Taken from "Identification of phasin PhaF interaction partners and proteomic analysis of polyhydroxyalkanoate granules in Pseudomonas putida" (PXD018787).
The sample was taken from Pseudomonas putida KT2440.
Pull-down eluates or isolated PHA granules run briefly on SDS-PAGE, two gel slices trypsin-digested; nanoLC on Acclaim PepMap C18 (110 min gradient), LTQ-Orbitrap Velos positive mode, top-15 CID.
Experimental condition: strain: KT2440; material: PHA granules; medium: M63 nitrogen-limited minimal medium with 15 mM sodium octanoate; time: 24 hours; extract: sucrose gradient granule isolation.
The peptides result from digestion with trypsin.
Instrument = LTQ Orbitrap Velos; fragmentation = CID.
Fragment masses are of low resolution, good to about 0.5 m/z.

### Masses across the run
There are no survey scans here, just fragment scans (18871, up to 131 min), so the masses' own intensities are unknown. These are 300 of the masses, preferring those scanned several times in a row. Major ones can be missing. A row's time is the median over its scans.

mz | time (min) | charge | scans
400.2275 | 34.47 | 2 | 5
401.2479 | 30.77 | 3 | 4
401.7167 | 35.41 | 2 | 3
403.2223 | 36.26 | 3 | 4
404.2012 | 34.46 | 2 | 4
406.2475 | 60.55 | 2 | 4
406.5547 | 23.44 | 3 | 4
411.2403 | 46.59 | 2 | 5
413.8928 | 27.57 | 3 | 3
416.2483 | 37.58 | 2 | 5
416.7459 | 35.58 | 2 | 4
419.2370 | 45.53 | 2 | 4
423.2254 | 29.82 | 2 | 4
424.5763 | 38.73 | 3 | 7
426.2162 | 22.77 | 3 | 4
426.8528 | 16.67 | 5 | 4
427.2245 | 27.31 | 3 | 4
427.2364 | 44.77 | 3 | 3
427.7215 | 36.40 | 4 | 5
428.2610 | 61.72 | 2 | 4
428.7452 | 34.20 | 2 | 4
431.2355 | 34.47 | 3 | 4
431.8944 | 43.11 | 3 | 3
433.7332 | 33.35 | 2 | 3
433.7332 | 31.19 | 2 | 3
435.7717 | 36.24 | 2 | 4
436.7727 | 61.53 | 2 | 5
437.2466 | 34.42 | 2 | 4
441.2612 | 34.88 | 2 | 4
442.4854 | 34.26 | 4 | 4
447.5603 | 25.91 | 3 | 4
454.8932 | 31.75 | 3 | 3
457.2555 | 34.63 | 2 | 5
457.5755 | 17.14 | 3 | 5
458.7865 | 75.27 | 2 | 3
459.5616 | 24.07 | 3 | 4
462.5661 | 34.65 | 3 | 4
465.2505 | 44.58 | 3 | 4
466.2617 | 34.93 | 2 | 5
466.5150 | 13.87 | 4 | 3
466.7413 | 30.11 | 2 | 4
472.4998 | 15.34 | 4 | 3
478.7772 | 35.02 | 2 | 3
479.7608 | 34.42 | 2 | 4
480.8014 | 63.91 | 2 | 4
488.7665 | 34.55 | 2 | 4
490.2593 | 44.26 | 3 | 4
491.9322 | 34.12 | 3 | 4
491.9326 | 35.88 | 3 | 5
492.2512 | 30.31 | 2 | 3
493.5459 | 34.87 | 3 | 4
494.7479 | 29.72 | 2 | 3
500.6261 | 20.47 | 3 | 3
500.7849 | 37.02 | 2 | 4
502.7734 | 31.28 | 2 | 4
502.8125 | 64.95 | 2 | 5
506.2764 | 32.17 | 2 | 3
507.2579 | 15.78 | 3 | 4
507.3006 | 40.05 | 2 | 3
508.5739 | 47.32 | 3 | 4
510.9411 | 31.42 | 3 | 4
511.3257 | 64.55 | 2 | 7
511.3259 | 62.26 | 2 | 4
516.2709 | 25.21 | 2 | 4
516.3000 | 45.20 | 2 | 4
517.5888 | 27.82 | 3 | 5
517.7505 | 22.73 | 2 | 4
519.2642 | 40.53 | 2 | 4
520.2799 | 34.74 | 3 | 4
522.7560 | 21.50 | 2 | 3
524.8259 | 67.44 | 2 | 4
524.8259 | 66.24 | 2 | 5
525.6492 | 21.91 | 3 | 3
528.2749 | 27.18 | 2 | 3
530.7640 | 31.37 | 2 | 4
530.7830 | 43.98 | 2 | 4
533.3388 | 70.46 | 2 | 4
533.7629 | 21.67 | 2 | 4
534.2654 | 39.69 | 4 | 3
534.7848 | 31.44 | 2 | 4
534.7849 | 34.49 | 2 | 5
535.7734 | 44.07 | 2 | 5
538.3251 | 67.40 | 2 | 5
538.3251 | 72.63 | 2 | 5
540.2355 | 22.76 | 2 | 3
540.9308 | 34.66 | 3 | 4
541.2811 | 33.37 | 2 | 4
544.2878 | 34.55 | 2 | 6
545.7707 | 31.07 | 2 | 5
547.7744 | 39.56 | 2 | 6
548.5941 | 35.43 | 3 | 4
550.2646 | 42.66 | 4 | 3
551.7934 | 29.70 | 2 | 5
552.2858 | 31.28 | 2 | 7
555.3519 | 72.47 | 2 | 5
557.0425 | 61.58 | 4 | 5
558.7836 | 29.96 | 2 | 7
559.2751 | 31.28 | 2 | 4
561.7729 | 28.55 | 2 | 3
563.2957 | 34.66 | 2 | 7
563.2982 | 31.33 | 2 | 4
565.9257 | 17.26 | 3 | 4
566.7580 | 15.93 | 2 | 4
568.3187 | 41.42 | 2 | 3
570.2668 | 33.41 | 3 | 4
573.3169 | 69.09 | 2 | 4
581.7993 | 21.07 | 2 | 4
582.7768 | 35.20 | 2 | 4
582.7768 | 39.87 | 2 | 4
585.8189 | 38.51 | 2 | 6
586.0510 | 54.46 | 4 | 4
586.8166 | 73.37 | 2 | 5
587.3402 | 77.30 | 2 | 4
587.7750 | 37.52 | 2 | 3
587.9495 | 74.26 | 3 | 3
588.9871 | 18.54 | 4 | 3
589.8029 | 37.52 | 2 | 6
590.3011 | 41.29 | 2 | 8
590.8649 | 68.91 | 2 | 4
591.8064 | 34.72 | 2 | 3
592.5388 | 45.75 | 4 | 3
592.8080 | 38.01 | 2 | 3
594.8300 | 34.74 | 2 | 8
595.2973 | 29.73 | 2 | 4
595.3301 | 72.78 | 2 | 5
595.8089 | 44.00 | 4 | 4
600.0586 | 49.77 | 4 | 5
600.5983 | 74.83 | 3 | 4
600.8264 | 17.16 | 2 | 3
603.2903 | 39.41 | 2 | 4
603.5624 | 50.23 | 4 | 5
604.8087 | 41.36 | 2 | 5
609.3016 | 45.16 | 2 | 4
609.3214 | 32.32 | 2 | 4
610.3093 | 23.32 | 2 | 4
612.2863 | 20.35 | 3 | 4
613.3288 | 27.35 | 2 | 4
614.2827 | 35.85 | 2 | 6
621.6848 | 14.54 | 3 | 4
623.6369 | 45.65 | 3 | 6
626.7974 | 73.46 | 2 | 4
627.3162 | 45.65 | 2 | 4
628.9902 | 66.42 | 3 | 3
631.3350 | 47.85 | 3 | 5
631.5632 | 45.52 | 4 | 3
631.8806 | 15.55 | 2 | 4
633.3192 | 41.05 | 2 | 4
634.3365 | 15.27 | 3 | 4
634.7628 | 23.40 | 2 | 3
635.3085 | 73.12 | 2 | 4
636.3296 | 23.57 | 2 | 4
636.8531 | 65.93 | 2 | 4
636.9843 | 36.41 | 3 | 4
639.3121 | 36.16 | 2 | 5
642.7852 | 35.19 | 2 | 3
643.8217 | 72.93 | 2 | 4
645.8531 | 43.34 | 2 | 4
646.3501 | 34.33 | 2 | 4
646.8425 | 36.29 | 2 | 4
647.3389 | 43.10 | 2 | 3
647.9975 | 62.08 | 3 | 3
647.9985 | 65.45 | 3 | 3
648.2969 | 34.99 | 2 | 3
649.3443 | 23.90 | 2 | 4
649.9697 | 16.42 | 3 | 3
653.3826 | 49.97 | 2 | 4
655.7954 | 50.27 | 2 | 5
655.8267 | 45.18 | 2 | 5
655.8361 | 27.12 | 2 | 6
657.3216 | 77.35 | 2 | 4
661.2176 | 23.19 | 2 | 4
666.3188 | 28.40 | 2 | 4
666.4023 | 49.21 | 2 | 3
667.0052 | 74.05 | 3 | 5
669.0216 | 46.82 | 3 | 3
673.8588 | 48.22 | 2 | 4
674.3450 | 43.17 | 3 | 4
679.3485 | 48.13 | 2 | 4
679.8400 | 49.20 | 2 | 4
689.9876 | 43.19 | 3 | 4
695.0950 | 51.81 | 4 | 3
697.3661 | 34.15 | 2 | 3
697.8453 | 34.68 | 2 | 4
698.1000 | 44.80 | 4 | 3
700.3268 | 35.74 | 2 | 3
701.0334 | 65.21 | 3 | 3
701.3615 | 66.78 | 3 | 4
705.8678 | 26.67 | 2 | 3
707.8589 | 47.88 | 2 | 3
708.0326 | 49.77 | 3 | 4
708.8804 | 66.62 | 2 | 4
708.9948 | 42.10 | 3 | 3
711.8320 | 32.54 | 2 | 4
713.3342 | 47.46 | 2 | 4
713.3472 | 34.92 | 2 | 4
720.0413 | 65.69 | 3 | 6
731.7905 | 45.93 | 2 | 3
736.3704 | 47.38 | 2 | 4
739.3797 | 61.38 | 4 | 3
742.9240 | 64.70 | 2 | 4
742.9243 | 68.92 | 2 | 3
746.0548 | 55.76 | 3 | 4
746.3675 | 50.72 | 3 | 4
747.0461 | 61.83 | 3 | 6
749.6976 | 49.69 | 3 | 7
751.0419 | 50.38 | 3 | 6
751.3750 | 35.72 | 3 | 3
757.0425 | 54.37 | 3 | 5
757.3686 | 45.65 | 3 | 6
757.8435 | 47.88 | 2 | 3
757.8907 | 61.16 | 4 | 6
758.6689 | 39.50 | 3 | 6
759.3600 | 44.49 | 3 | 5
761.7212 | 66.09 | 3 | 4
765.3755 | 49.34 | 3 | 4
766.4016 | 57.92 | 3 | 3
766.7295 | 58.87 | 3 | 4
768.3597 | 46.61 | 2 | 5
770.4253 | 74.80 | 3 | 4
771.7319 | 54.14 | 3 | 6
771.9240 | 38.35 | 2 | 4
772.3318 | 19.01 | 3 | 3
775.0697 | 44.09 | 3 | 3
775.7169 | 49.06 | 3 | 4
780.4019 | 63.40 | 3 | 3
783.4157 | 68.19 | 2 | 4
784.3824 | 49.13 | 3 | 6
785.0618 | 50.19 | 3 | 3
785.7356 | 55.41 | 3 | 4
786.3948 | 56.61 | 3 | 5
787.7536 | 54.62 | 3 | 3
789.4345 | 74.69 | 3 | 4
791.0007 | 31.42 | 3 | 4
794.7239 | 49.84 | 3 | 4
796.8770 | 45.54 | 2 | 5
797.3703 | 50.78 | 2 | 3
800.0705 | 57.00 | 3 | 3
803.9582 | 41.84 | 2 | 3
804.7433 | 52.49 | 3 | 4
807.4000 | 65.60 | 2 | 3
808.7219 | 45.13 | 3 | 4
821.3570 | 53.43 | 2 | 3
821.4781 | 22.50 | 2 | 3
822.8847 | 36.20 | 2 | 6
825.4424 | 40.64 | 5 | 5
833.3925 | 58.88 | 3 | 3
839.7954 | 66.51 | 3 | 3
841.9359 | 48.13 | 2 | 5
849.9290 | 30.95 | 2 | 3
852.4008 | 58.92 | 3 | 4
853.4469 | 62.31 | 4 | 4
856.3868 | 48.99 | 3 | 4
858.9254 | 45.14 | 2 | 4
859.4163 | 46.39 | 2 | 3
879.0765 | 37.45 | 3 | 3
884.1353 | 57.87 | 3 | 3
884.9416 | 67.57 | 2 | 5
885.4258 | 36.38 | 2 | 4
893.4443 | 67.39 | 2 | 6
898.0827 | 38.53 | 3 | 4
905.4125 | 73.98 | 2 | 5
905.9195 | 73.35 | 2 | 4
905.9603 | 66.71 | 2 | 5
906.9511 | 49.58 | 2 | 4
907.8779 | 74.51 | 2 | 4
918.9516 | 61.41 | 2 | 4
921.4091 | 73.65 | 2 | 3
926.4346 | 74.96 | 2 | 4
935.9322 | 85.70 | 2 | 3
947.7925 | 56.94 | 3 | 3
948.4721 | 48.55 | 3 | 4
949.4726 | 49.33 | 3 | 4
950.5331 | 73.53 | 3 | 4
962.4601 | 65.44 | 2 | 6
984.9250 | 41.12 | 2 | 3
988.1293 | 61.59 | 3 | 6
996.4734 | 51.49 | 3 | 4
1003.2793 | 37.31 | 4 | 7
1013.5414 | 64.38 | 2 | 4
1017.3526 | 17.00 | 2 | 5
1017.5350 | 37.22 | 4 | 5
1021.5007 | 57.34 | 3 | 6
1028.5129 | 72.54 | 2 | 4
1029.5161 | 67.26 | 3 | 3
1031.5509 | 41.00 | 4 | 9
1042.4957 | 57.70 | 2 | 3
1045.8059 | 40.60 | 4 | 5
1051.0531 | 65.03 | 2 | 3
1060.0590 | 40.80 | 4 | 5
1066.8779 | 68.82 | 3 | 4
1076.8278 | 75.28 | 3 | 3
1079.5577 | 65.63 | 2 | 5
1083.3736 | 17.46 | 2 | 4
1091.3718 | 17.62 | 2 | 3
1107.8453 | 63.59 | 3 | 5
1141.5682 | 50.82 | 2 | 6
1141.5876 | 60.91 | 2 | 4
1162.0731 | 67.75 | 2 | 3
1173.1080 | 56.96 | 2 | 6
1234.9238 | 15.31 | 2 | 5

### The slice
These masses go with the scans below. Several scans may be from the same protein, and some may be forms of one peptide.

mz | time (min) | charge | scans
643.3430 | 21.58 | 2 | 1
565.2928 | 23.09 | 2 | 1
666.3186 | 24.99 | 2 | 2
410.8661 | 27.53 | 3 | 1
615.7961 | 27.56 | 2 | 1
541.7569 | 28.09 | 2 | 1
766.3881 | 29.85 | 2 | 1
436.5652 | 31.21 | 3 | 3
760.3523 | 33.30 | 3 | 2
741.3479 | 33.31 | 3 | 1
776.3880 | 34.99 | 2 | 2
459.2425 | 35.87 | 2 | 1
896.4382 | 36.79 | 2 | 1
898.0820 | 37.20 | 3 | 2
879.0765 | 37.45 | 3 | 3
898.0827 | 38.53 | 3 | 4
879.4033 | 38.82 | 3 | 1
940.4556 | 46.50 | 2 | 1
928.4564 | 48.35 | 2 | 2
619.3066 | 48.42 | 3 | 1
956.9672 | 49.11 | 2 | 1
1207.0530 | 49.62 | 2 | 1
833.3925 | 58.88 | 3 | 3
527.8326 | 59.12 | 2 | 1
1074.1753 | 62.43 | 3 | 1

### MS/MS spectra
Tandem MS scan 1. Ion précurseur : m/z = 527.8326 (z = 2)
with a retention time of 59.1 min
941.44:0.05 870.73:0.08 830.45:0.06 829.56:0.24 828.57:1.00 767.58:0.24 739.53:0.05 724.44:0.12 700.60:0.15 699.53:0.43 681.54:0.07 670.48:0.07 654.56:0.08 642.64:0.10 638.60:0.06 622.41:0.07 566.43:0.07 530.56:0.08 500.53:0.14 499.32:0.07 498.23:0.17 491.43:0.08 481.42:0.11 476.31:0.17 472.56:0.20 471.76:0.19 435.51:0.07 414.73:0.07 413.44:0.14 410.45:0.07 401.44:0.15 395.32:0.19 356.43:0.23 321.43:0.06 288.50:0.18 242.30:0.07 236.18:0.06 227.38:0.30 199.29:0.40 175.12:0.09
Candidates, best first:
1. LLEGLGALIR (firm)
From: 3-deoxy-D-manno-octulosonic acid transferase (waaA, Q88D99)
Identified fragments: 199.29 a2, 227.38 b2, 288.50 y2, 356.43 b3, 395.32 b4-H2O, 401.44 y3, 413.44 b4, 471.76 y9^2, 472.56 y4, 642.64 y6, 654.56 b7, 681.54 y7-H2O, 699.53 y7, 700.60 y7 iso1, 767.58 b8, 828.57 y8, 829.56 y8 iso1

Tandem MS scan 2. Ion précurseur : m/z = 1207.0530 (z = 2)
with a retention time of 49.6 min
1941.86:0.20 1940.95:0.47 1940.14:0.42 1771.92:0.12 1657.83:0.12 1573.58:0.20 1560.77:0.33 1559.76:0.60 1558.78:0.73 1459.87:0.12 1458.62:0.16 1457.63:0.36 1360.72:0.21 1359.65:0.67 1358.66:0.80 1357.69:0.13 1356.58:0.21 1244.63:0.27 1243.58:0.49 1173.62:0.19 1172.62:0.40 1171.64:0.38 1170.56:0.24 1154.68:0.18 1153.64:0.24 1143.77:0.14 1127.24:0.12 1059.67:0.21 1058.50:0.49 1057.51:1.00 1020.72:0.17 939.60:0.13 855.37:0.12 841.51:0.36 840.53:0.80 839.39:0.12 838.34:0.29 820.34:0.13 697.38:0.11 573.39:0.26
Candidates, best first:
1. C[+57.0215]PDTPANVTVDADGC[+57.0215]PAVAEVVR (firm)
From: Outer membrane porin F (oprF, Q88L46)
Identified fragments: 573.39 y5, 838.34 b8-NH3, 839.39 b8-NH3 iso1, 840.53 y8, 841.51 y8 iso1, 855.37 b8, 1057.51 y10, 1058.50 y10 iso1, 1127.24 y22^2, 1170.56 b11, 1172.62 y11, 1173.62 y11 iso1, 1243.58 y12, 1244.63 y12 iso1, 1356.58 b13, 1357.69 b13 iso1, 1358.66 y13, 1359.65 y13 iso1, 1457.63 y14, 1458.62 y14 iso1, 1558.78 y15, 1559.76 y15 iso1, 1573.58 b15, 1657.83 y16, 1771.92 y17, 1940.14 y19, 1940.95 y19 iso1

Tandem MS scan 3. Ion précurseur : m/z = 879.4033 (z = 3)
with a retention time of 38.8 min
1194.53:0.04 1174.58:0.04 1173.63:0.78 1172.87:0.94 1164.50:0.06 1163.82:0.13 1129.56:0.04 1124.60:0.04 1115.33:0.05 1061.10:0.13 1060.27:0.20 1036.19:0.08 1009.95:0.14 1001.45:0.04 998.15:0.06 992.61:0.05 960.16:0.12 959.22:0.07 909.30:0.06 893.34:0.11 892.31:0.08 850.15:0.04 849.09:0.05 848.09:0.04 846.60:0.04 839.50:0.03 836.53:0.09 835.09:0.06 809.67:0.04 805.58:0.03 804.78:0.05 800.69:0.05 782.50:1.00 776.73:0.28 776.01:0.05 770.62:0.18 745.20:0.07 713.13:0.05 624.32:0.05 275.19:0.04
Candidates, best first:
1. QYPQTTTVVEGHTDSVGPDAYN[+0.9840]QK (fair)
2. QYPQTTTVVEGHTDSVGPDAYNQ[+0.9840]K (speculative)
The site of the modification is ambiguous.
From: Outer membrane porin F (oprF, Q88L46)
Identified fragments (top candidate): 624.32 y5, 713.13 b13-H2O^2, 770.62 b14-H2O^2, 776.73 y22-H2O^3, 782.50 y22^3, 836.53 y7, 893.34 y8, 909.30 y17^2, 992.61 y9, 998.15 b19-H2O^2, 1009.95 y19^2, 1060.27 y20^2, 1129.56 b10-H2O, 1172.87 b22-H2O^2 or y22^2, 1194.53 y11

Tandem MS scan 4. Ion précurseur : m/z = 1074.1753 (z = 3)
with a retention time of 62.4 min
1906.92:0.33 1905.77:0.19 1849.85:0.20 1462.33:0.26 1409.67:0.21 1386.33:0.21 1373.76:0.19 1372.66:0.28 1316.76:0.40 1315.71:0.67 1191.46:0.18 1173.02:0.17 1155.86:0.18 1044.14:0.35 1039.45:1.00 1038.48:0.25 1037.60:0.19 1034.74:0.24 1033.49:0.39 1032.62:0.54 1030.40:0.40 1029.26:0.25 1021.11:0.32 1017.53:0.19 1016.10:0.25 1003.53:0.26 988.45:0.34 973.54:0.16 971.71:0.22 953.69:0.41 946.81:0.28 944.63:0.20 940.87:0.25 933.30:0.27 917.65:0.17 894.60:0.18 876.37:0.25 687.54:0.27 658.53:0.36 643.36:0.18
Candidates, best first:
1. [+57.0215]-AGVEAQYNIDQGDTEWAPSVGVGLNFGGSPK (speculative)
2. AGVE[+57.0215]AQYNIDQGDTEWAPSVGVGLNFGGSPK (speculative)
The site of the modification is ambiguous.
From: Outer membrane porin F (oprF, Q88L46), if the peptide is right
Identified fragments (top candidate): 658.53 y14^2, 876.37 y9, 944.63 b17-H2O^2, 953.69 b17^2, 988.45 y20^2, 1003.53 b9, 1032.62 y11, 1033.49 y11 iso1, 1173.02 b22^2, 1315.71 y14, 1316.76 y14 iso1, 1905.77 b17

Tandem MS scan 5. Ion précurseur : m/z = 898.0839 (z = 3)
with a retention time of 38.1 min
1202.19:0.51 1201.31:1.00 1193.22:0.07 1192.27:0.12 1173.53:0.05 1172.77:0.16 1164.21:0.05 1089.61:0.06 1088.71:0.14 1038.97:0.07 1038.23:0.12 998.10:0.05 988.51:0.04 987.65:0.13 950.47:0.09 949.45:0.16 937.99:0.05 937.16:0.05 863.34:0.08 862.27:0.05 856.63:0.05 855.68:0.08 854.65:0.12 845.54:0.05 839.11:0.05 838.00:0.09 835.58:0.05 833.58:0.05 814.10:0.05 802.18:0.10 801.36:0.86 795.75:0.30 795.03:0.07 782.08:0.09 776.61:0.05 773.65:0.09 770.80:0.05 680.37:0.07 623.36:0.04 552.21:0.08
Candidates, best first:
1. QYPQTTTVVEGHTDSVGPD[+57.0215]AYNQK (speculative)
From: Outer membrane porin F (oprF, Q88L46), if the peptide is right
Identified fragments: 552.21 y4, 623.36 y5, 773.65 y14^2, 801.36 y22^3, 838.00 y15^2, 863.34 b16-H2O^2, 937.16 y17^2, 949.45 y8, 950.47 y8 iso1, 987.65 y18^2, 1038.23 y19^2, 1088.71 y20^2, 1192.27 y22-H2O^2, 1201.31 y22^2

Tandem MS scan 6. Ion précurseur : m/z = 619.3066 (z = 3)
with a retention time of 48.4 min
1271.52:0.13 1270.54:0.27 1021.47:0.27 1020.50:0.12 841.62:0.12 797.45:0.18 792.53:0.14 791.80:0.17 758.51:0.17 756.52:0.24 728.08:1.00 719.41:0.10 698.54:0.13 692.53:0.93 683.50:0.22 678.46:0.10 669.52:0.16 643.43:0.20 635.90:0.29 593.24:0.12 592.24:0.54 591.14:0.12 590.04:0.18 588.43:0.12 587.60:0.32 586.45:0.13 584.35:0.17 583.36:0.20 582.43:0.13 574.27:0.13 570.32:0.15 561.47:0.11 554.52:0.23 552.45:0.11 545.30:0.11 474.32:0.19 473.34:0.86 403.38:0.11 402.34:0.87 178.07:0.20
Candidates, best first:
1. EAGALQQVDDADGLAGAVR (good)
From: 3-deoxy-D-manno-octulosonic acid transferase (waaA, Q88D99)
Identified fragments: 402.34 y4, 403.38 y4 iso1, 473.34 y5, 474.32 y5 iso1, 570.32 b6, 586.45 y6, 635.90 b13^2, 643.43 y7, 683.50 b14-H2O^2, 692.53 b14^2, 728.08 b15^2, 756.52 b16^2, 758.51 y8, 797.45 b8, 841.62 b18^2, 1270.54 b13, 1271.52 b13 iso1

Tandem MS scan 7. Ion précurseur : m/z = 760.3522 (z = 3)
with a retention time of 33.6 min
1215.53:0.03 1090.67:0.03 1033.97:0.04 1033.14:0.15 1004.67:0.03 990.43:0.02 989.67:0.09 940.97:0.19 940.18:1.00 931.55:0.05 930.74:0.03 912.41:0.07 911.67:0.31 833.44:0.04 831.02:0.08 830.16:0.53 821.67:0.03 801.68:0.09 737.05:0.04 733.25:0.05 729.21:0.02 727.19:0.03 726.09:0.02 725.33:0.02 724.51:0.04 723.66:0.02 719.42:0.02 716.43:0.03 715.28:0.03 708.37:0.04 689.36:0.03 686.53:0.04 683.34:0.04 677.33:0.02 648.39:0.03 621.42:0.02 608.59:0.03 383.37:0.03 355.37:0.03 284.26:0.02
Candidates, best first:
1. VDSVGYGETRPVADNATEE[+57.0215]GR (tentative)
2. VDSVGYGETRPVADNATE[+57.0215]EGR (speculative)
The site of the modification is ambiguous.
From: Outer membrane porin F (oprF, Q88L46), if the peptide is right
Identified fragments (top candidate): 284.26 b3-H2O, 621.42 b6, 648.39 y5, 686.53 y12^2, 719.42 y6, 737.05 y13^2, 801.68 y14^2, 830.16 y15^2, 833.44 y7, 911.67 y16^2, 940.18 y17^2, 989.67 y18^2, 1033.14 y19^2, 1090.67 y20^2, 1215.53 y11

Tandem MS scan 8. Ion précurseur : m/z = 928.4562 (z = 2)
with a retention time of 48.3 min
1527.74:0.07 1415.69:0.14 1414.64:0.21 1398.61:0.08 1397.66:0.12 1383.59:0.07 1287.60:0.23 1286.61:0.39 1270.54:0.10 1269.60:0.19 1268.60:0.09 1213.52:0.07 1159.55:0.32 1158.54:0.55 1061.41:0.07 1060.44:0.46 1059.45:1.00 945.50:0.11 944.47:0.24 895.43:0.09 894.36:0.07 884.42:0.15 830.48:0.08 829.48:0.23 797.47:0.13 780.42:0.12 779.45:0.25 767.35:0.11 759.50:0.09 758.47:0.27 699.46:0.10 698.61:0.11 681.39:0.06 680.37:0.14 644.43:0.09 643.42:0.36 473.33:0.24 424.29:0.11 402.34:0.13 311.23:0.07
The same neutral mass as scan 6, in a different charge state and at about the same time. The peaks in common include that scan's b8, y4, y5, y7 and y8.
Candidates, best first:
1. EAGALQQVDDADGLAGAVR (firm)
From: 3-deoxy-D-manno-octulosonic acid transferase (waaA, Q88D99)
Identified fragments: 311.23 b4-H2O, 402.34 y4, 424.29 b5-H2O, 473.33 y5, 643.42 y7, 644.43 y7 iso1, 680.37 b7-H2O, 758.47 y8, 759.50 y8 iso1, 779.45 b8-H2O, 797.47 b8, 829.48 y9, 830.48 y9 iso1, 894.36 b9-H2O, 895.43 b9-NH3, 944.47 y10, 945.50 y10 iso1, 1059.45 y11, 1060.44 y11 iso1, 1158.54 y12, 1159.55 y12 iso1, 1213.52 b12, 1268.60 y13-H2O, 1269.60 y13-NH3, 1286.61 y13, 1287.60 y13 iso1, 1383.59 b14, 1397.66 y14-NH3, 1398.61 y14-NH3 iso1, 1414.64 y14, 1415.69 y14 iso1, 1527.74 y15

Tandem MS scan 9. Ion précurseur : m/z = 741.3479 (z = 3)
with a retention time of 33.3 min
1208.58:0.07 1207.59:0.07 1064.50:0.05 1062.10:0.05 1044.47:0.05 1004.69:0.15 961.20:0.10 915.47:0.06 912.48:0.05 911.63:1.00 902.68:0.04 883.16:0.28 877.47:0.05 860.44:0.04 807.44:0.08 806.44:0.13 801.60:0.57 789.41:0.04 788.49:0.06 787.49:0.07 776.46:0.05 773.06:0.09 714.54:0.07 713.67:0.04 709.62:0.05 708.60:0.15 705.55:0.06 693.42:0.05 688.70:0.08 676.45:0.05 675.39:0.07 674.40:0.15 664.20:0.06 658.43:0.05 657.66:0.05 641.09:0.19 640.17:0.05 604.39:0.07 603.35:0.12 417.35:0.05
Candidates, best first:
1. VDSVGYGETRPVADNATEEGR (firm)
From: Outer membrane porin F (oprF, Q88L46)
Identified fragments: 603.35 b6-H2O, 641.09 y18^3, 708.60 y13^2 or y20^3, 773.06 y14^2, 776.46 y7, 801.60 y15^2, 883.16 y16^2, 911.63 y17^2, 961.20 y18^2, 1004.69 y19^2, 1044.47 y10-NH3, 1062.10 y20^2, 1064.50 b10

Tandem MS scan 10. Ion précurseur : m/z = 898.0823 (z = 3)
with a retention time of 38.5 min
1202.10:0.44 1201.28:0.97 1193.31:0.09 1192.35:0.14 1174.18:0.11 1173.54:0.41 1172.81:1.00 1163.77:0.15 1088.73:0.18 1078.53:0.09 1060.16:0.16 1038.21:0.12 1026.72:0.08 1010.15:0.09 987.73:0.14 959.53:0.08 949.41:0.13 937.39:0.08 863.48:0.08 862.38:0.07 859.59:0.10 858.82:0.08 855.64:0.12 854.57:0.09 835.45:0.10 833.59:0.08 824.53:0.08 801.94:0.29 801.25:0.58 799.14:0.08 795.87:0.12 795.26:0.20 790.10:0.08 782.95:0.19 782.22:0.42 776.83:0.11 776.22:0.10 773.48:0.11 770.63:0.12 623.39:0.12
Candidates, best first:
1. QYPQTTTVVEGHTDSVGPD[+57.0215]AYNQK (speculative)
2. QYPQTTTVVEGH[+57.0215]TDSVGPDAYNQK (speculative)
3. [+57.0215]-QYPQTTTVVEGHTDSVGPDAYNQK (speculative)
4. QYPQTTTVVEGHTD[+57.0215]SVGPDAYNQK (speculative)
The site of the modification is ambiguous.
From: Outer membrane porin F (oprF, Q88L46), if the peptide is right
Identified fragments (top candidate): 623.39 y5, 773.48 y14^2, 795.26 y6, 801.25 y22^3, 855.64 y23^3, 863.48 b16-H2O^2, 937.39 y17^2, 949.41 y8, 987.73 y18^2, 1038.21 y19^2, 1088.73 y20^2, 1201.28 y22^2

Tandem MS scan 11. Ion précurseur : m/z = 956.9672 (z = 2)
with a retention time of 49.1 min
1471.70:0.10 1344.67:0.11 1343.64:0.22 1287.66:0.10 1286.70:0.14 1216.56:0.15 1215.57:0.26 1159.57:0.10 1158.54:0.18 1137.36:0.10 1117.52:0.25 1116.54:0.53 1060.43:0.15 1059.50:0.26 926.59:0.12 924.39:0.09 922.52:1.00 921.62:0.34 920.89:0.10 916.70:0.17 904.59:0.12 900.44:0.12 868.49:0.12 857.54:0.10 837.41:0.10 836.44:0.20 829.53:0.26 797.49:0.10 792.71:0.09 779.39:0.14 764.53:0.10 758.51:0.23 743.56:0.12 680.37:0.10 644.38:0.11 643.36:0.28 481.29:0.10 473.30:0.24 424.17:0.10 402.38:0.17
Candidates, best first:
1. EAGALQQVD[+57.0215]DADGLAGAVR (tentative)
2. EAGALQQVDD[+57.0215]ADGLAGAVR (speculative)
The site of the modification is ambiguous.
From: 3-deoxy-D-manno-octulosonic acid transferase (waaA, Q88D99), if the peptide is right
Identified fragments (top candidate): 402.38 y4, 424.17 b5-H2O, 473.30 y5, 643.36 y7, 644.38 y7 iso1, 680.37 b7-H2O, 758.51 y8, 779.39 b8-H2O, 797.49 b8, 829.53 y9, 1116.54 y11, 1117.52 y11 iso1, 1215.57 y12, 1216.56 y12 iso1, 1343.64 y13, 1344.67 y13 iso1, 1471.70 y14

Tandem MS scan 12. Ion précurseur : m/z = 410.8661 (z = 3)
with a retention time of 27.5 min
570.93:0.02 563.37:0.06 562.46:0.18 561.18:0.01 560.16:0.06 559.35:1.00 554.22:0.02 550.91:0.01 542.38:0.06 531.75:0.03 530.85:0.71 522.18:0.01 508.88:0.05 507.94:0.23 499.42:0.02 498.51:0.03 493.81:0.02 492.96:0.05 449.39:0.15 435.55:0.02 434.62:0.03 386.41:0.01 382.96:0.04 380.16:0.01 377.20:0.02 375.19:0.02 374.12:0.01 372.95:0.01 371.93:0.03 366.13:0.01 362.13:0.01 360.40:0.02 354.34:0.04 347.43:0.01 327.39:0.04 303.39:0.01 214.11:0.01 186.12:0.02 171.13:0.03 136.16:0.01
Candidates, best first:
1. LGYDEVH[+57.0215]NAR (good)
From: Outer membrane porin F (oprF, Q88L46)
Identified fragments: 171.13 b2, 327.39 y5^2, 360.40 y3, 449.39 b4 or y7^2, 530.85 y8^2, 559.35 y9^2

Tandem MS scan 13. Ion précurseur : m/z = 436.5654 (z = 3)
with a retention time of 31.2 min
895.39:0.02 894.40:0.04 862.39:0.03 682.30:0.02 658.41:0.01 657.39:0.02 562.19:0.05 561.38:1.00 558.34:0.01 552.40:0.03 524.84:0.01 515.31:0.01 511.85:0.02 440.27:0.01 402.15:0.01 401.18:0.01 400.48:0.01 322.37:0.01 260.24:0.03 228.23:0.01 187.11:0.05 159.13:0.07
Candidates, best first:
1. SVVKPN[+0.9840]SYGDIK (good)
From: Outer membrane porin F (oprF, Q88L46)
Identified fragments: 159.13 a2, 187.11 b2, 260.24 y2, 511.85 y9^2, 552.40 y10-H2O^2, 561.38 y10^2, 682.30 y6, 894.40 y8, 895.39 y8 iso1

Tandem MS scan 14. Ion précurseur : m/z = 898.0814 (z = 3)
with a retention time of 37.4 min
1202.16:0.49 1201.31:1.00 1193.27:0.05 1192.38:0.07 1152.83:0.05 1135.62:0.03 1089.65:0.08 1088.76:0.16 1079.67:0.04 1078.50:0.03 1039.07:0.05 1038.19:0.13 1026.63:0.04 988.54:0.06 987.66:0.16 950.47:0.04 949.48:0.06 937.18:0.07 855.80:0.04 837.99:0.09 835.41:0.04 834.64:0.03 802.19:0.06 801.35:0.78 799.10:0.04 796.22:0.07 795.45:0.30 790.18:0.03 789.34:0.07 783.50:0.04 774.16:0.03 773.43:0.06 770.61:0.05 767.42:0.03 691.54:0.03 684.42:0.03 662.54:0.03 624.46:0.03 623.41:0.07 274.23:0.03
Candidates, best first:
1. QYPQTTTVVEGHTDSVGPD[+57.0215]AYNQK (speculative)
2. QYPQTTTVVEGH[+57.0215]TDSVGPDAYNQK (speculative)
3. QYPQTTTVVEGHTD[+57.0215]SVGPDAYNQK (speculative)
The site of the modification is ambiguous.
From: Outer membrane porin F (oprF, Q88L46), if the peptide is right
Identified fragments (top candidate): 274.23 b2-H2O, 623.41 y5, 624.46 y5 iso1, 773.43 y14^2, 795.45 y6, 801.35 y22^3, 837.99 y15^2, 937.18 y17^2, 987.66 y18^2, 1026.63 b19-H2O^2, 1038.19 y19^2, 1088.76 y20^2, 1135.62 y10, 1201.31 y22^2

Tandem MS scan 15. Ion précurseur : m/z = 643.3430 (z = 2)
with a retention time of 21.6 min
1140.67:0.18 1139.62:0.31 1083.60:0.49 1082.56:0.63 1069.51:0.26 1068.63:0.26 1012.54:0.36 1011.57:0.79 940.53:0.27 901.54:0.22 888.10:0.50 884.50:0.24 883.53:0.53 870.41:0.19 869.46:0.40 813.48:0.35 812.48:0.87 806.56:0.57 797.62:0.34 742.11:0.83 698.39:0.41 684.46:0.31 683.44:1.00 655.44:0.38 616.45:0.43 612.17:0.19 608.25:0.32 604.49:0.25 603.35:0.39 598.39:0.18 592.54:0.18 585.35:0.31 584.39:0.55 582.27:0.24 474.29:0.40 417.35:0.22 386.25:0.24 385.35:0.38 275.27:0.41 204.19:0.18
Candidates, best first:
1. RVEAQVEAQAK[+57.0215] (tentative)
2. RVEAQVE[+57.0215]AQAK (speculative)
The site of the modification is ambiguous.
From: Outer membrane porin F (oprF, Q88L46), if the peptide is right
Identified fragments (top candidate): 204.19 y1, 275.27 y2, 385.35 b3, 474.29 y4, 584.39 b5, 603.35 y5, 683.44 b6, 684.46 b6 iso1, 812.48 b7, 813.48 b7 iso1, 883.53 b8, 901.54 y8, 1011.57 b9, 1012.54 b9 iso1, 1082.56 b10, 1083.60 b10 iso1

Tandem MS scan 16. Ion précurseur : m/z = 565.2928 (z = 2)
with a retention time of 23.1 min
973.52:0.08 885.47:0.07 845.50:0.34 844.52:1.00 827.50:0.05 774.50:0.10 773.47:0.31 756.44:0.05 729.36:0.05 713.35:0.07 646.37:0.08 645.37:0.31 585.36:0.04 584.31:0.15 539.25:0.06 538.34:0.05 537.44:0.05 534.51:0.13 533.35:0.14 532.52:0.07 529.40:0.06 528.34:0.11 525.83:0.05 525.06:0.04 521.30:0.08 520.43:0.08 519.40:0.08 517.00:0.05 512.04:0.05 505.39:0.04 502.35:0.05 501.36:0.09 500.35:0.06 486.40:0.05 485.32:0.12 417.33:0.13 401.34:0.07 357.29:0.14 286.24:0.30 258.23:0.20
Candidates, best first:
1. [+57.0215]-VEAQVEAQAK (fair)
2. VE[+57.0215]AQVEAQAK (speculative)
The site of the modification is ambiguous.
From: Outer membrane porin F (oprF, Q88L46)
Identified fragments (top candidate): 258.23 a2, 286.24 b2, 357.29 b3, 417.33 y4, 485.32 b4, 486.40 b4 iso1, 528.34 y5-H2O, 584.31 b5, 585.36 b5 iso1, 645.37 y6, 646.37 y6 iso1, 713.35 b6, 773.47 y7, 774.50 y7 iso1, 827.50 y8-NH3, 844.52 y8, 845.50 y8 iso1, 973.52 y9

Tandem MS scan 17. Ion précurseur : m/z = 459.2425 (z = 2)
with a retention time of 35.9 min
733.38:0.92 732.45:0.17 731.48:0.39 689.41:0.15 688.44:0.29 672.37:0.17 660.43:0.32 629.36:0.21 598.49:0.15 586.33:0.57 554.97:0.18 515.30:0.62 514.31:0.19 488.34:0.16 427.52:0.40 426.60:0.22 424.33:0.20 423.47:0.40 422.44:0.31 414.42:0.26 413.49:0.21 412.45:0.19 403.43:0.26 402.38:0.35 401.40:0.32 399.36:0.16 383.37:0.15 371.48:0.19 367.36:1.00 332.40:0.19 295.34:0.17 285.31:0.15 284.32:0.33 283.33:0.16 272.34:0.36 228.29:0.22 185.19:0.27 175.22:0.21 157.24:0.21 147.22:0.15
Candidates, best first:
1. ALFANEPR (firm)
From: 3-deoxy-D-manno-octulosonic acid transferase (waaA, Q88D99)
Identified fragments: 157.24 a2 or y1-H2O, 175.22 y1, 185.19 b2, 272.34 y2, 332.40 b3, 367.36 y6^2, 383.37 y3-H2O, 401.40 y3, 515.30 y4, 586.33 y5, 629.36 b6-NH3, 733.38 y6

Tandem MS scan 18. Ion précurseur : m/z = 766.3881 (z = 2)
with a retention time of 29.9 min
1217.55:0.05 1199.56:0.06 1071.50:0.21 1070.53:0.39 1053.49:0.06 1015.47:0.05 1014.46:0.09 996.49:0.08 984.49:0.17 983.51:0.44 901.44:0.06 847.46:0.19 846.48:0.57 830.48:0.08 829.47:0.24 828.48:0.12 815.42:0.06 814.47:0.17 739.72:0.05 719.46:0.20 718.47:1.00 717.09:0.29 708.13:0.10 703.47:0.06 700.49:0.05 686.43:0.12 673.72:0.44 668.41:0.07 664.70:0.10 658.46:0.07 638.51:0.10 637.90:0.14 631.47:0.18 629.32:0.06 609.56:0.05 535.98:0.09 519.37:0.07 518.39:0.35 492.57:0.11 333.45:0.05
Candidates, best first:
1. VSAGFSHQSLGQTGR (good)
From: Outer membrane porin F (oprF, Q88L46)
Identified fragments: 333.45 y3, 492.57 y9^2, 518.39 y5, 519.37 y5 iso1, 535.98 y10^2, 609.56 y11^2, 631.47 y6, 637.90 y12^2, 658.46 a7, 668.41 b7-H2O, 673.72 y13^2, 686.43 b7, 700.49 y7-H2O, 708.13 y14-H2O^2, 717.09 y14^2, 718.47 y7, 719.46 y7 iso1, 814.47 b8, 815.42 b8 iso1, 828.48 y8-H2O, 829.47 y8-NH3, 830.48 y8-NH3 iso1, 846.48 y8, 847.46 y8 iso1, 901.44 b9, 983.51 y9, 984.49 y9 iso1, 996.49 b10-H2O, 1014.46 b10, 1015.47 b10 iso1, 1070.53 y10, 1217.55 y11

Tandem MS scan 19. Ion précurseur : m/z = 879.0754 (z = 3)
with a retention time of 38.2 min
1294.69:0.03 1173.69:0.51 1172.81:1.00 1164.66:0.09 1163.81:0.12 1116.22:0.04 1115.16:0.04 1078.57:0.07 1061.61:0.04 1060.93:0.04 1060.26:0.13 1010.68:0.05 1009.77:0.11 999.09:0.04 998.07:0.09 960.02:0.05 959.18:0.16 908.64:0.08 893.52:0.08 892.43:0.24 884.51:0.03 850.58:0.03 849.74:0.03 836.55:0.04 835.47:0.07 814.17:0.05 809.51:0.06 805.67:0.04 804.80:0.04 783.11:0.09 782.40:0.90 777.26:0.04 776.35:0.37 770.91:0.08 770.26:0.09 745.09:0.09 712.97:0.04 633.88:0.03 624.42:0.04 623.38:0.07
Candidates, best first:
1. QYPQTTTVVEGHTDSVGPDAYNQK (firm)
From: Outer membrane porin F (oprF, Q88L46)
Identified fragments: 623.38 y5, 745.09 y14^2, 770.26 b14-H2O^2, 776.35 y22-H2O^3, 782.40 y22^3, 809.51 y15^2, 835.47 y7, 836.55 y7 iso1, 892.43 y8, 893.52 y8 iso1, 908.64 y17^2, 959.18 y18^2, 998.07 b19-H2O^2, 1009.77 y19^2, 1060.26 y20^2, 1061.61 y10-NH3, 1078.57 y10, 1163.81 y22-H2O^2, 1172.81 y22^2, 1294.69 y12

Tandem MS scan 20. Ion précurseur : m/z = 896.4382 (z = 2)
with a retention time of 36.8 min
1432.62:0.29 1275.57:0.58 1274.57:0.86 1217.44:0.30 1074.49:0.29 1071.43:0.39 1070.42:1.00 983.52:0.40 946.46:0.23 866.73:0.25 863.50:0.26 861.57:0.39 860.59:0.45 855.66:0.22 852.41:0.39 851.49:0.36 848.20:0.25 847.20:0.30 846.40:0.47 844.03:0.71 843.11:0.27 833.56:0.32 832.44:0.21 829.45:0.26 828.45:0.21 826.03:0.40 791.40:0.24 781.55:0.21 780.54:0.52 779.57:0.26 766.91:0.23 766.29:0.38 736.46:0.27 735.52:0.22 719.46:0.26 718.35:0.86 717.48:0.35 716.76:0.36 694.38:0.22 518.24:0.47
Compared with scan 18, this peptide measures about 260.10 Da heavier. The peaks in common include scan 18's y7, y8, y9, y10, y11 and y14^2. Shifted by that mass: scan 18's b7 to 946.46 (b9 here), b8 to 1074.49 (b10 here).
Candidates, best first:
1. PYVSAGFSHQSLGQTGR (firm)
From: Outer membrane porin F (oprF, Q88L46)
Identified fragments: 518.24 y5 or b5, 694.38 a7, 716.76 y14^2, 718.35 y7, 719.46 y7 iso1, 766.29 y15^2, 791.40 b8-H2O, 828.45 y8-H2O, 829.45 y8-NH3, 846.40 y8, 847.20 y8 iso1, 946.46 b9, 983.52 y9, 1070.42 y10, 1071.43 y10 iso1, 1074.49 b10, 1217.44 y11, 1274.57 y12, 1275.57 y12 iso1, 1432.62 y14

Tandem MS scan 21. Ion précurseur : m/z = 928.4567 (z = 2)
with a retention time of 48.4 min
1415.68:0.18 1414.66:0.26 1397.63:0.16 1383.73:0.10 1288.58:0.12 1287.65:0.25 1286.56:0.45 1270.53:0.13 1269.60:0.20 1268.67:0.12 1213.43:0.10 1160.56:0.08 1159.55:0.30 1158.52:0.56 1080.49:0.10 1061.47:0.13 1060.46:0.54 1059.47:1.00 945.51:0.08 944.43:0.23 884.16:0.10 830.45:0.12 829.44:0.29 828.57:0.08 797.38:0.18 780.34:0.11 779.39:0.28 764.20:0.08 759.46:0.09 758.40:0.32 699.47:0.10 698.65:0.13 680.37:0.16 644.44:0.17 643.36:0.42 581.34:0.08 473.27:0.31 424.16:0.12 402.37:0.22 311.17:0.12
Same neutral mass as scan 6, in a different charge state and at about the same time. Recurring here: scan 6's b8, b13, y4, y5, y7 and y8.
Candidates, best first:
1. EAGALQQVDDADGLAGAVR (firm)
From: 3-deoxy-D-manno-octulosonic acid transferase (waaA, Q88D99)
Identified fragments: 311.17 b4-H2O, 402.37 y4, 424.16 b5-H2O, 473.27 y5, 643.36 y7, 644.44 y7 iso1, 680.37 b7-H2O, 758.40 y8, 759.46 y8 iso1, 779.39 b8-H2O, 797.38 b8, 828.57 y17^2, 829.44 y9, 830.45 y9 iso1, 944.43 y10, 945.51 y10 iso1, 1059.47 y11, 1060.46 y11 iso1, 1080.49 b11-H2O, 1158.52 y12, 1159.55 y12 iso1, 1213.43 b12, 1268.67 y13-H2O, 1269.60 y13-NH3, 1270.53 b13, 1286.56 y13, 1287.65 y13 iso1, 1383.73 b14, 1397.63 y14-NH3, 1414.66 y14, 1415.68 y14 iso1

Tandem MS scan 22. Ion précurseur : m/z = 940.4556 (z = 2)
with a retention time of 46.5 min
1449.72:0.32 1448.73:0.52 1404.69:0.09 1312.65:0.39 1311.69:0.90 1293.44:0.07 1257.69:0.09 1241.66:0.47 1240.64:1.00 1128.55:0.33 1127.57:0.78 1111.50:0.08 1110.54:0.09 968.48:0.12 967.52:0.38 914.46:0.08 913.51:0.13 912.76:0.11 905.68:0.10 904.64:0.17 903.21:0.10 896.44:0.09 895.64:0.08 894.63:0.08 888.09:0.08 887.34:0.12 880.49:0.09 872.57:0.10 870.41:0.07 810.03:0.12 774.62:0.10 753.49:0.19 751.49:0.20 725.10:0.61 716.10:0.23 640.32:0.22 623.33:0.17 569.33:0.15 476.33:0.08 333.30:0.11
Candidates, best first:
1. FNAVHALC[+57.0215]SEQFTTVR (firm)
From: 3-deoxy-D-manno-octulosonic acid transferase (waaA, Q88D99)
Identified fragments: 333.30 b3, 476.33 y4, 569.33 b5, 623.33 b6-NH3 or y5, 640.32 b6, 716.10 y12-H2O^2, 725.10 y12^2, 751.49 y6, 753.49 b7, 774.62 y13^2, 810.03 y14^2, 880.49 y7, 895.64 b8-H2O, 896.44 b8-NH3, 913.51 b8, 914.46 b8 iso1, 967.52 y8, 968.48 y8 iso1, 1110.54 y9-NH3, 1127.57 y9, 1128.55 y9 iso1, 1240.64 y10, 1241.66 y10 iso1, 1257.69 b11, 1311.69 y11, 1312.65 y11 iso1, 1404.69 b12, 1448.73 y12, 1449.72 y12 iso1

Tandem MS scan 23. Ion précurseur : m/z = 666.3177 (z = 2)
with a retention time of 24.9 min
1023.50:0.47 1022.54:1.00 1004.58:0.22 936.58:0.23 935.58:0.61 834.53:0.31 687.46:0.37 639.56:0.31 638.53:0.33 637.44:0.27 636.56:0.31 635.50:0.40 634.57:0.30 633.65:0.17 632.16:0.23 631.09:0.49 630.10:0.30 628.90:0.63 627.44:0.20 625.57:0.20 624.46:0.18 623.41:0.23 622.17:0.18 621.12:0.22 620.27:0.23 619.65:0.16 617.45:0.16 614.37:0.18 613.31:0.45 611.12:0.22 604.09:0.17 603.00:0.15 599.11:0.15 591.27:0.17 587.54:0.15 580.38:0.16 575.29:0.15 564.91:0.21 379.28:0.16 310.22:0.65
Candidates, best first:
1. [+57.0215]-DHSTFANVGAGAK (speculative)
2. D[+57.0215]HSTFANVGAGAK (speculative)
The site of the modification is ambiguous.
From: Outer membrane porin F (oprF, Q88L46), if the peptide is right
Identified fragments (top candidate): 310.22 b2, 379.28 b3-H2O, 580.38 y12^2, 627.44 b5-H2O, 687.46 y8, 834.53 y9, 935.58 y10, 936.58 y10 iso1, 1004.58 y11-H2O, 1022.54 y11, 1023.50 y11 iso1

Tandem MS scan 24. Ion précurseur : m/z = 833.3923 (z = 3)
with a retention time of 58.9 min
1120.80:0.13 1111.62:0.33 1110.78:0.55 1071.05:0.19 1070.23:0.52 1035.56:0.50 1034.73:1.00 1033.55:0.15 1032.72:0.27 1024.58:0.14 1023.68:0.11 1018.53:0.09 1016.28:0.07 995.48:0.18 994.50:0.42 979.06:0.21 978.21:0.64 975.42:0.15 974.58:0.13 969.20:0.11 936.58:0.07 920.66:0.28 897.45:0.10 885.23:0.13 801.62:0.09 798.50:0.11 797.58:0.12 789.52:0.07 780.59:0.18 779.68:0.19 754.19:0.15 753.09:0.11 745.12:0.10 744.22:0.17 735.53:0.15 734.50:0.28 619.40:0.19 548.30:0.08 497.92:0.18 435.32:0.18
Candidates, best first:
1. GSNTALDAVYHFNNPYDAIRPY (firm)
From: Outer membrane porin F (oprF, Q88L46)
Identified fragments: 435.32 y3, 497.92 y8^2, 548.30 y4, 619.40 y5, 734.50 y6, 735.53 y6 iso1, 753.09 b14^2, 754.19 y12^2, 801.62 b15^2, 885.23 y14^2, 897.45 y7, 920.66 y15^2, 974.58 b10-H2O, 978.21 y16^2, 994.50 y8, 995.48 y8 iso1, 1023.68 b19-H2O^2, 1032.72 b19^2, 1034.73 y17^2, 1070.23 y18^2, 1110.78 b20^2, 1120.80 y19^2

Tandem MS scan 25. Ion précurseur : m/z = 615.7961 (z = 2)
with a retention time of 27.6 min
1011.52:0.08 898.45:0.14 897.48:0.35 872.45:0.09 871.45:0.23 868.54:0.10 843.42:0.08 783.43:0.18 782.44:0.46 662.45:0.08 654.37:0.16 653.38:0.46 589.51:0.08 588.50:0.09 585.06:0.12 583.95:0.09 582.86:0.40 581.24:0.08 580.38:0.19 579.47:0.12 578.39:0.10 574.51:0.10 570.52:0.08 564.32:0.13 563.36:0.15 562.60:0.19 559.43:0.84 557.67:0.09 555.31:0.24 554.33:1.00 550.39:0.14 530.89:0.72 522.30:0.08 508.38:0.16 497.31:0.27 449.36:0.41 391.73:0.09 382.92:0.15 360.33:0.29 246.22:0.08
Same neutral mass as scan 12, in a different charge state and at about the same time. The peaks in common include that scan's y3, y8^2 and y9^2.
Candidates, best first:
1. LGYDEVH[+57.0215]NAR (fair)
From: Outer membrane porin F (oprF, Q88L46), if the peptide is right
Identified fragments: 246.22 y2, 360.33 y3, 382.92 y6-H2O^2, 391.73 y6^2, 449.36 y7^2 or b4, 530.89 y8^2, 554.33 y4, 555.31 y4 iso1, 559.43 y9^2, 578.39 b5, 653.38 y5, 654.37 y5 iso1, 782.44 y6, 783.43 y6 iso1, 843.42 a7, 871.45 b7, 872.45 b7 iso1, 897.48 y7, 898.45 y7 iso1

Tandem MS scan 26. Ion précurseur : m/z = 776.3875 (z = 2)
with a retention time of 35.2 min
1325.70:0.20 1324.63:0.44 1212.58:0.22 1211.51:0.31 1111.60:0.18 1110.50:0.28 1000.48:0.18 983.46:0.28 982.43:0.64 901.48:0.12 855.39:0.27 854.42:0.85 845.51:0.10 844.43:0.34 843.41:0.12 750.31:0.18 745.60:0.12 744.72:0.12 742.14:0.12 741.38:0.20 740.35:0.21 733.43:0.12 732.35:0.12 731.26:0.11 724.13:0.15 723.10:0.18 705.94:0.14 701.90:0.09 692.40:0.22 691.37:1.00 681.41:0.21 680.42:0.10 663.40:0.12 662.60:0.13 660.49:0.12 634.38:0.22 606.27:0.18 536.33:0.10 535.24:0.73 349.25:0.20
Candidates, best first:
1. QVLTQQYGVE[+57.0215]SSR (good)
From: Outer membrane porin F (oprF, Q88L46)
Identified fragments: 349.25 y3, 535.24 y4, 536.33 y4 iso1, 606.27 y10^2, 634.38 y5, 680.42 b6-H2O, 681.41 b6-NH3, 691.37 y6, 692.40 y6 iso1, 843.41 b7-H2O, 844.43 b7-NH3, 845.51 b7-NH3 iso1, 854.42 y7, 855.39 y7 iso1, 901.48 b8-NH3, 982.43 y8, 983.46 y8 iso1, 1000.48 b9-NH3, 1110.50 y9, 1111.60 y9 iso1, 1211.51 y10, 1212.58 y10 iso1, 1324.63 y11, 1325.70 y11 iso1

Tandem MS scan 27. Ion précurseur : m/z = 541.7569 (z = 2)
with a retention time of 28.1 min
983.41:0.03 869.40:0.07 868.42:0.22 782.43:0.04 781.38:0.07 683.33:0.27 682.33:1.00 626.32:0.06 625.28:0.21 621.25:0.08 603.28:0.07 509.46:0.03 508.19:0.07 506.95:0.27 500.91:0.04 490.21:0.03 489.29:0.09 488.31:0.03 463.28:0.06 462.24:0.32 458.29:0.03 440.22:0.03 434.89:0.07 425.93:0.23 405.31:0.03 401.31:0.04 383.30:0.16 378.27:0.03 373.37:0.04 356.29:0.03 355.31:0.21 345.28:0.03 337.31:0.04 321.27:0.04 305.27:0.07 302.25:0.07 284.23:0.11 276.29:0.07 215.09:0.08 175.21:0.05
Candidates, best first:
1. VDSVGYGETR (firm)
From: Outer membrane porin F (oprF, Q88L46)
Identified fragments: 175.21 y1, 215.09 b2, 276.29 y2, 284.23 b3-H2O, 302.25 b3, 383.30 b4-H2O, 401.31 b4, 405.31 y3, 425.93 y8-H2O^2, 434.89 y8^2, 440.22 b5-H2O, 458.29 b5, 462.24 y4, 463.28 y4 iso1, 603.28 b6-H2O, 621.25 b6, 625.28 y5, 626.32 y5 iso1, 682.33 y6, 683.33 y6 iso1, 781.38 y7, 782.43 y7 iso1, 868.42 y8, 869.40 y8 iso1, 983.41 y9

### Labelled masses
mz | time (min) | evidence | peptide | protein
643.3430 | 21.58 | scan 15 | RVEAQVEAQAK[+57.0215] (only a guess) | oprF, if the peptide is right
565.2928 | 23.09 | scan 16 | [+57.0215]-VEAQVEAQAK (site uncertain) | oprF
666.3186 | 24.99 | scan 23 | [+57.0215]-DHSTFANVGAGAK (only a guess) | oprF, if the peptide is right
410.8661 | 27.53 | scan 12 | LGYDEVH[+57.0215]NAR | oprF
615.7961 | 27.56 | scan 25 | LGYDEVH[+57.0215]NAR (uncertain) | oprF, if the peptide is right
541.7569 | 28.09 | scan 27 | VDSVGYGETR | oprF
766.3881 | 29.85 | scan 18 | VSAGFSHQSLGQTGR | oprF
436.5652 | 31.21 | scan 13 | SVVKPN[+0.9840]SYGDIK | oprF
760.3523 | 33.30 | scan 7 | VDSVGYGETRPVADNATEE[+57.0215]GR (uncertain) | oprF, if the peptide is right
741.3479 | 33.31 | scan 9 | VDSVGYGETRPVADNATEEGR | oprF
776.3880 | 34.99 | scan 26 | QVLTQQYGVE[+57.0215]SSR | oprF
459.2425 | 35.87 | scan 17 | ALFANEPR | waaA
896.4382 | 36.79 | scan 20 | PYVSAGFSHQSLGQTGR | oprF
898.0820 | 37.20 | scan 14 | QYPQTTTVVEGHTDSVGPD[+57.0215]AYNQK (only a guess) | oprF, if the peptide is right
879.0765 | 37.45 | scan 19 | QYPQTTTVVEGHTDSVGPDAYNQK | oprF
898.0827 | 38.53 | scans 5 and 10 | QYPQTTTVVEGHTDSVGPD[+57.0215]AYNQK (only a guess) | oprF, if the peptide is right
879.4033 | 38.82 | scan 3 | QYPQTTTVVEGHTDSVGPDAYN[+0.9840]QK (site uncertain) | oprF
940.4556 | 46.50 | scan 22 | FNAVHALC[+57.0215]SEQFTTVR | waaA
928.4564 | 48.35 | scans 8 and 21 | EAGALQQVDDADGLAGAVR | waaA
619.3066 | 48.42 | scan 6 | EAGALQQVDDADGLAGAVR | waaA
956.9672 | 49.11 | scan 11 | EAGALQQVD[+57.0215]DADGLAGAVR (only a guess) | waaA, if the peptide is right
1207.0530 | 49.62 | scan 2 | C[+57.0215]PDTPANVTVDADGC[+57.0215]PAVAEVVR | oprF
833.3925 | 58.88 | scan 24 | GSNTALDAVYHFNNPYDAIRPY | oprF
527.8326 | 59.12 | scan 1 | LLEGLGALIR | waaA
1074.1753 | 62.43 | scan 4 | [+57.0215]-AGVEAQYNIDQGDTEWAPSVGVGLNFGGSPK (only a guess) | oprF, if the peptide is right

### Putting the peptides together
- Scans 1, 6, 8, 17, 21 and 22: 4 peptides of 3-deoxy-D-manno-octulosonic acid transferase (waaA, Q88D99). These scans cover residues 95-102, 277-292, 366-384 and 414-423 of its 423 residues. Scan 11 may belong here too.
- Scans 2, 3, 9, 12, 13, 16, 18, 19, 20, 24, 26 and 27: 11 peptides of Outer membrane porin F (oprF, Q88L46). These scans cover residues 70-79, 88-124, 209-231, 243-254, 262-285, 296-329 and 335-344 of its 344 residues. Scans 4, 5, 7, 10, 14, 15, 23 and 25 may belong here too.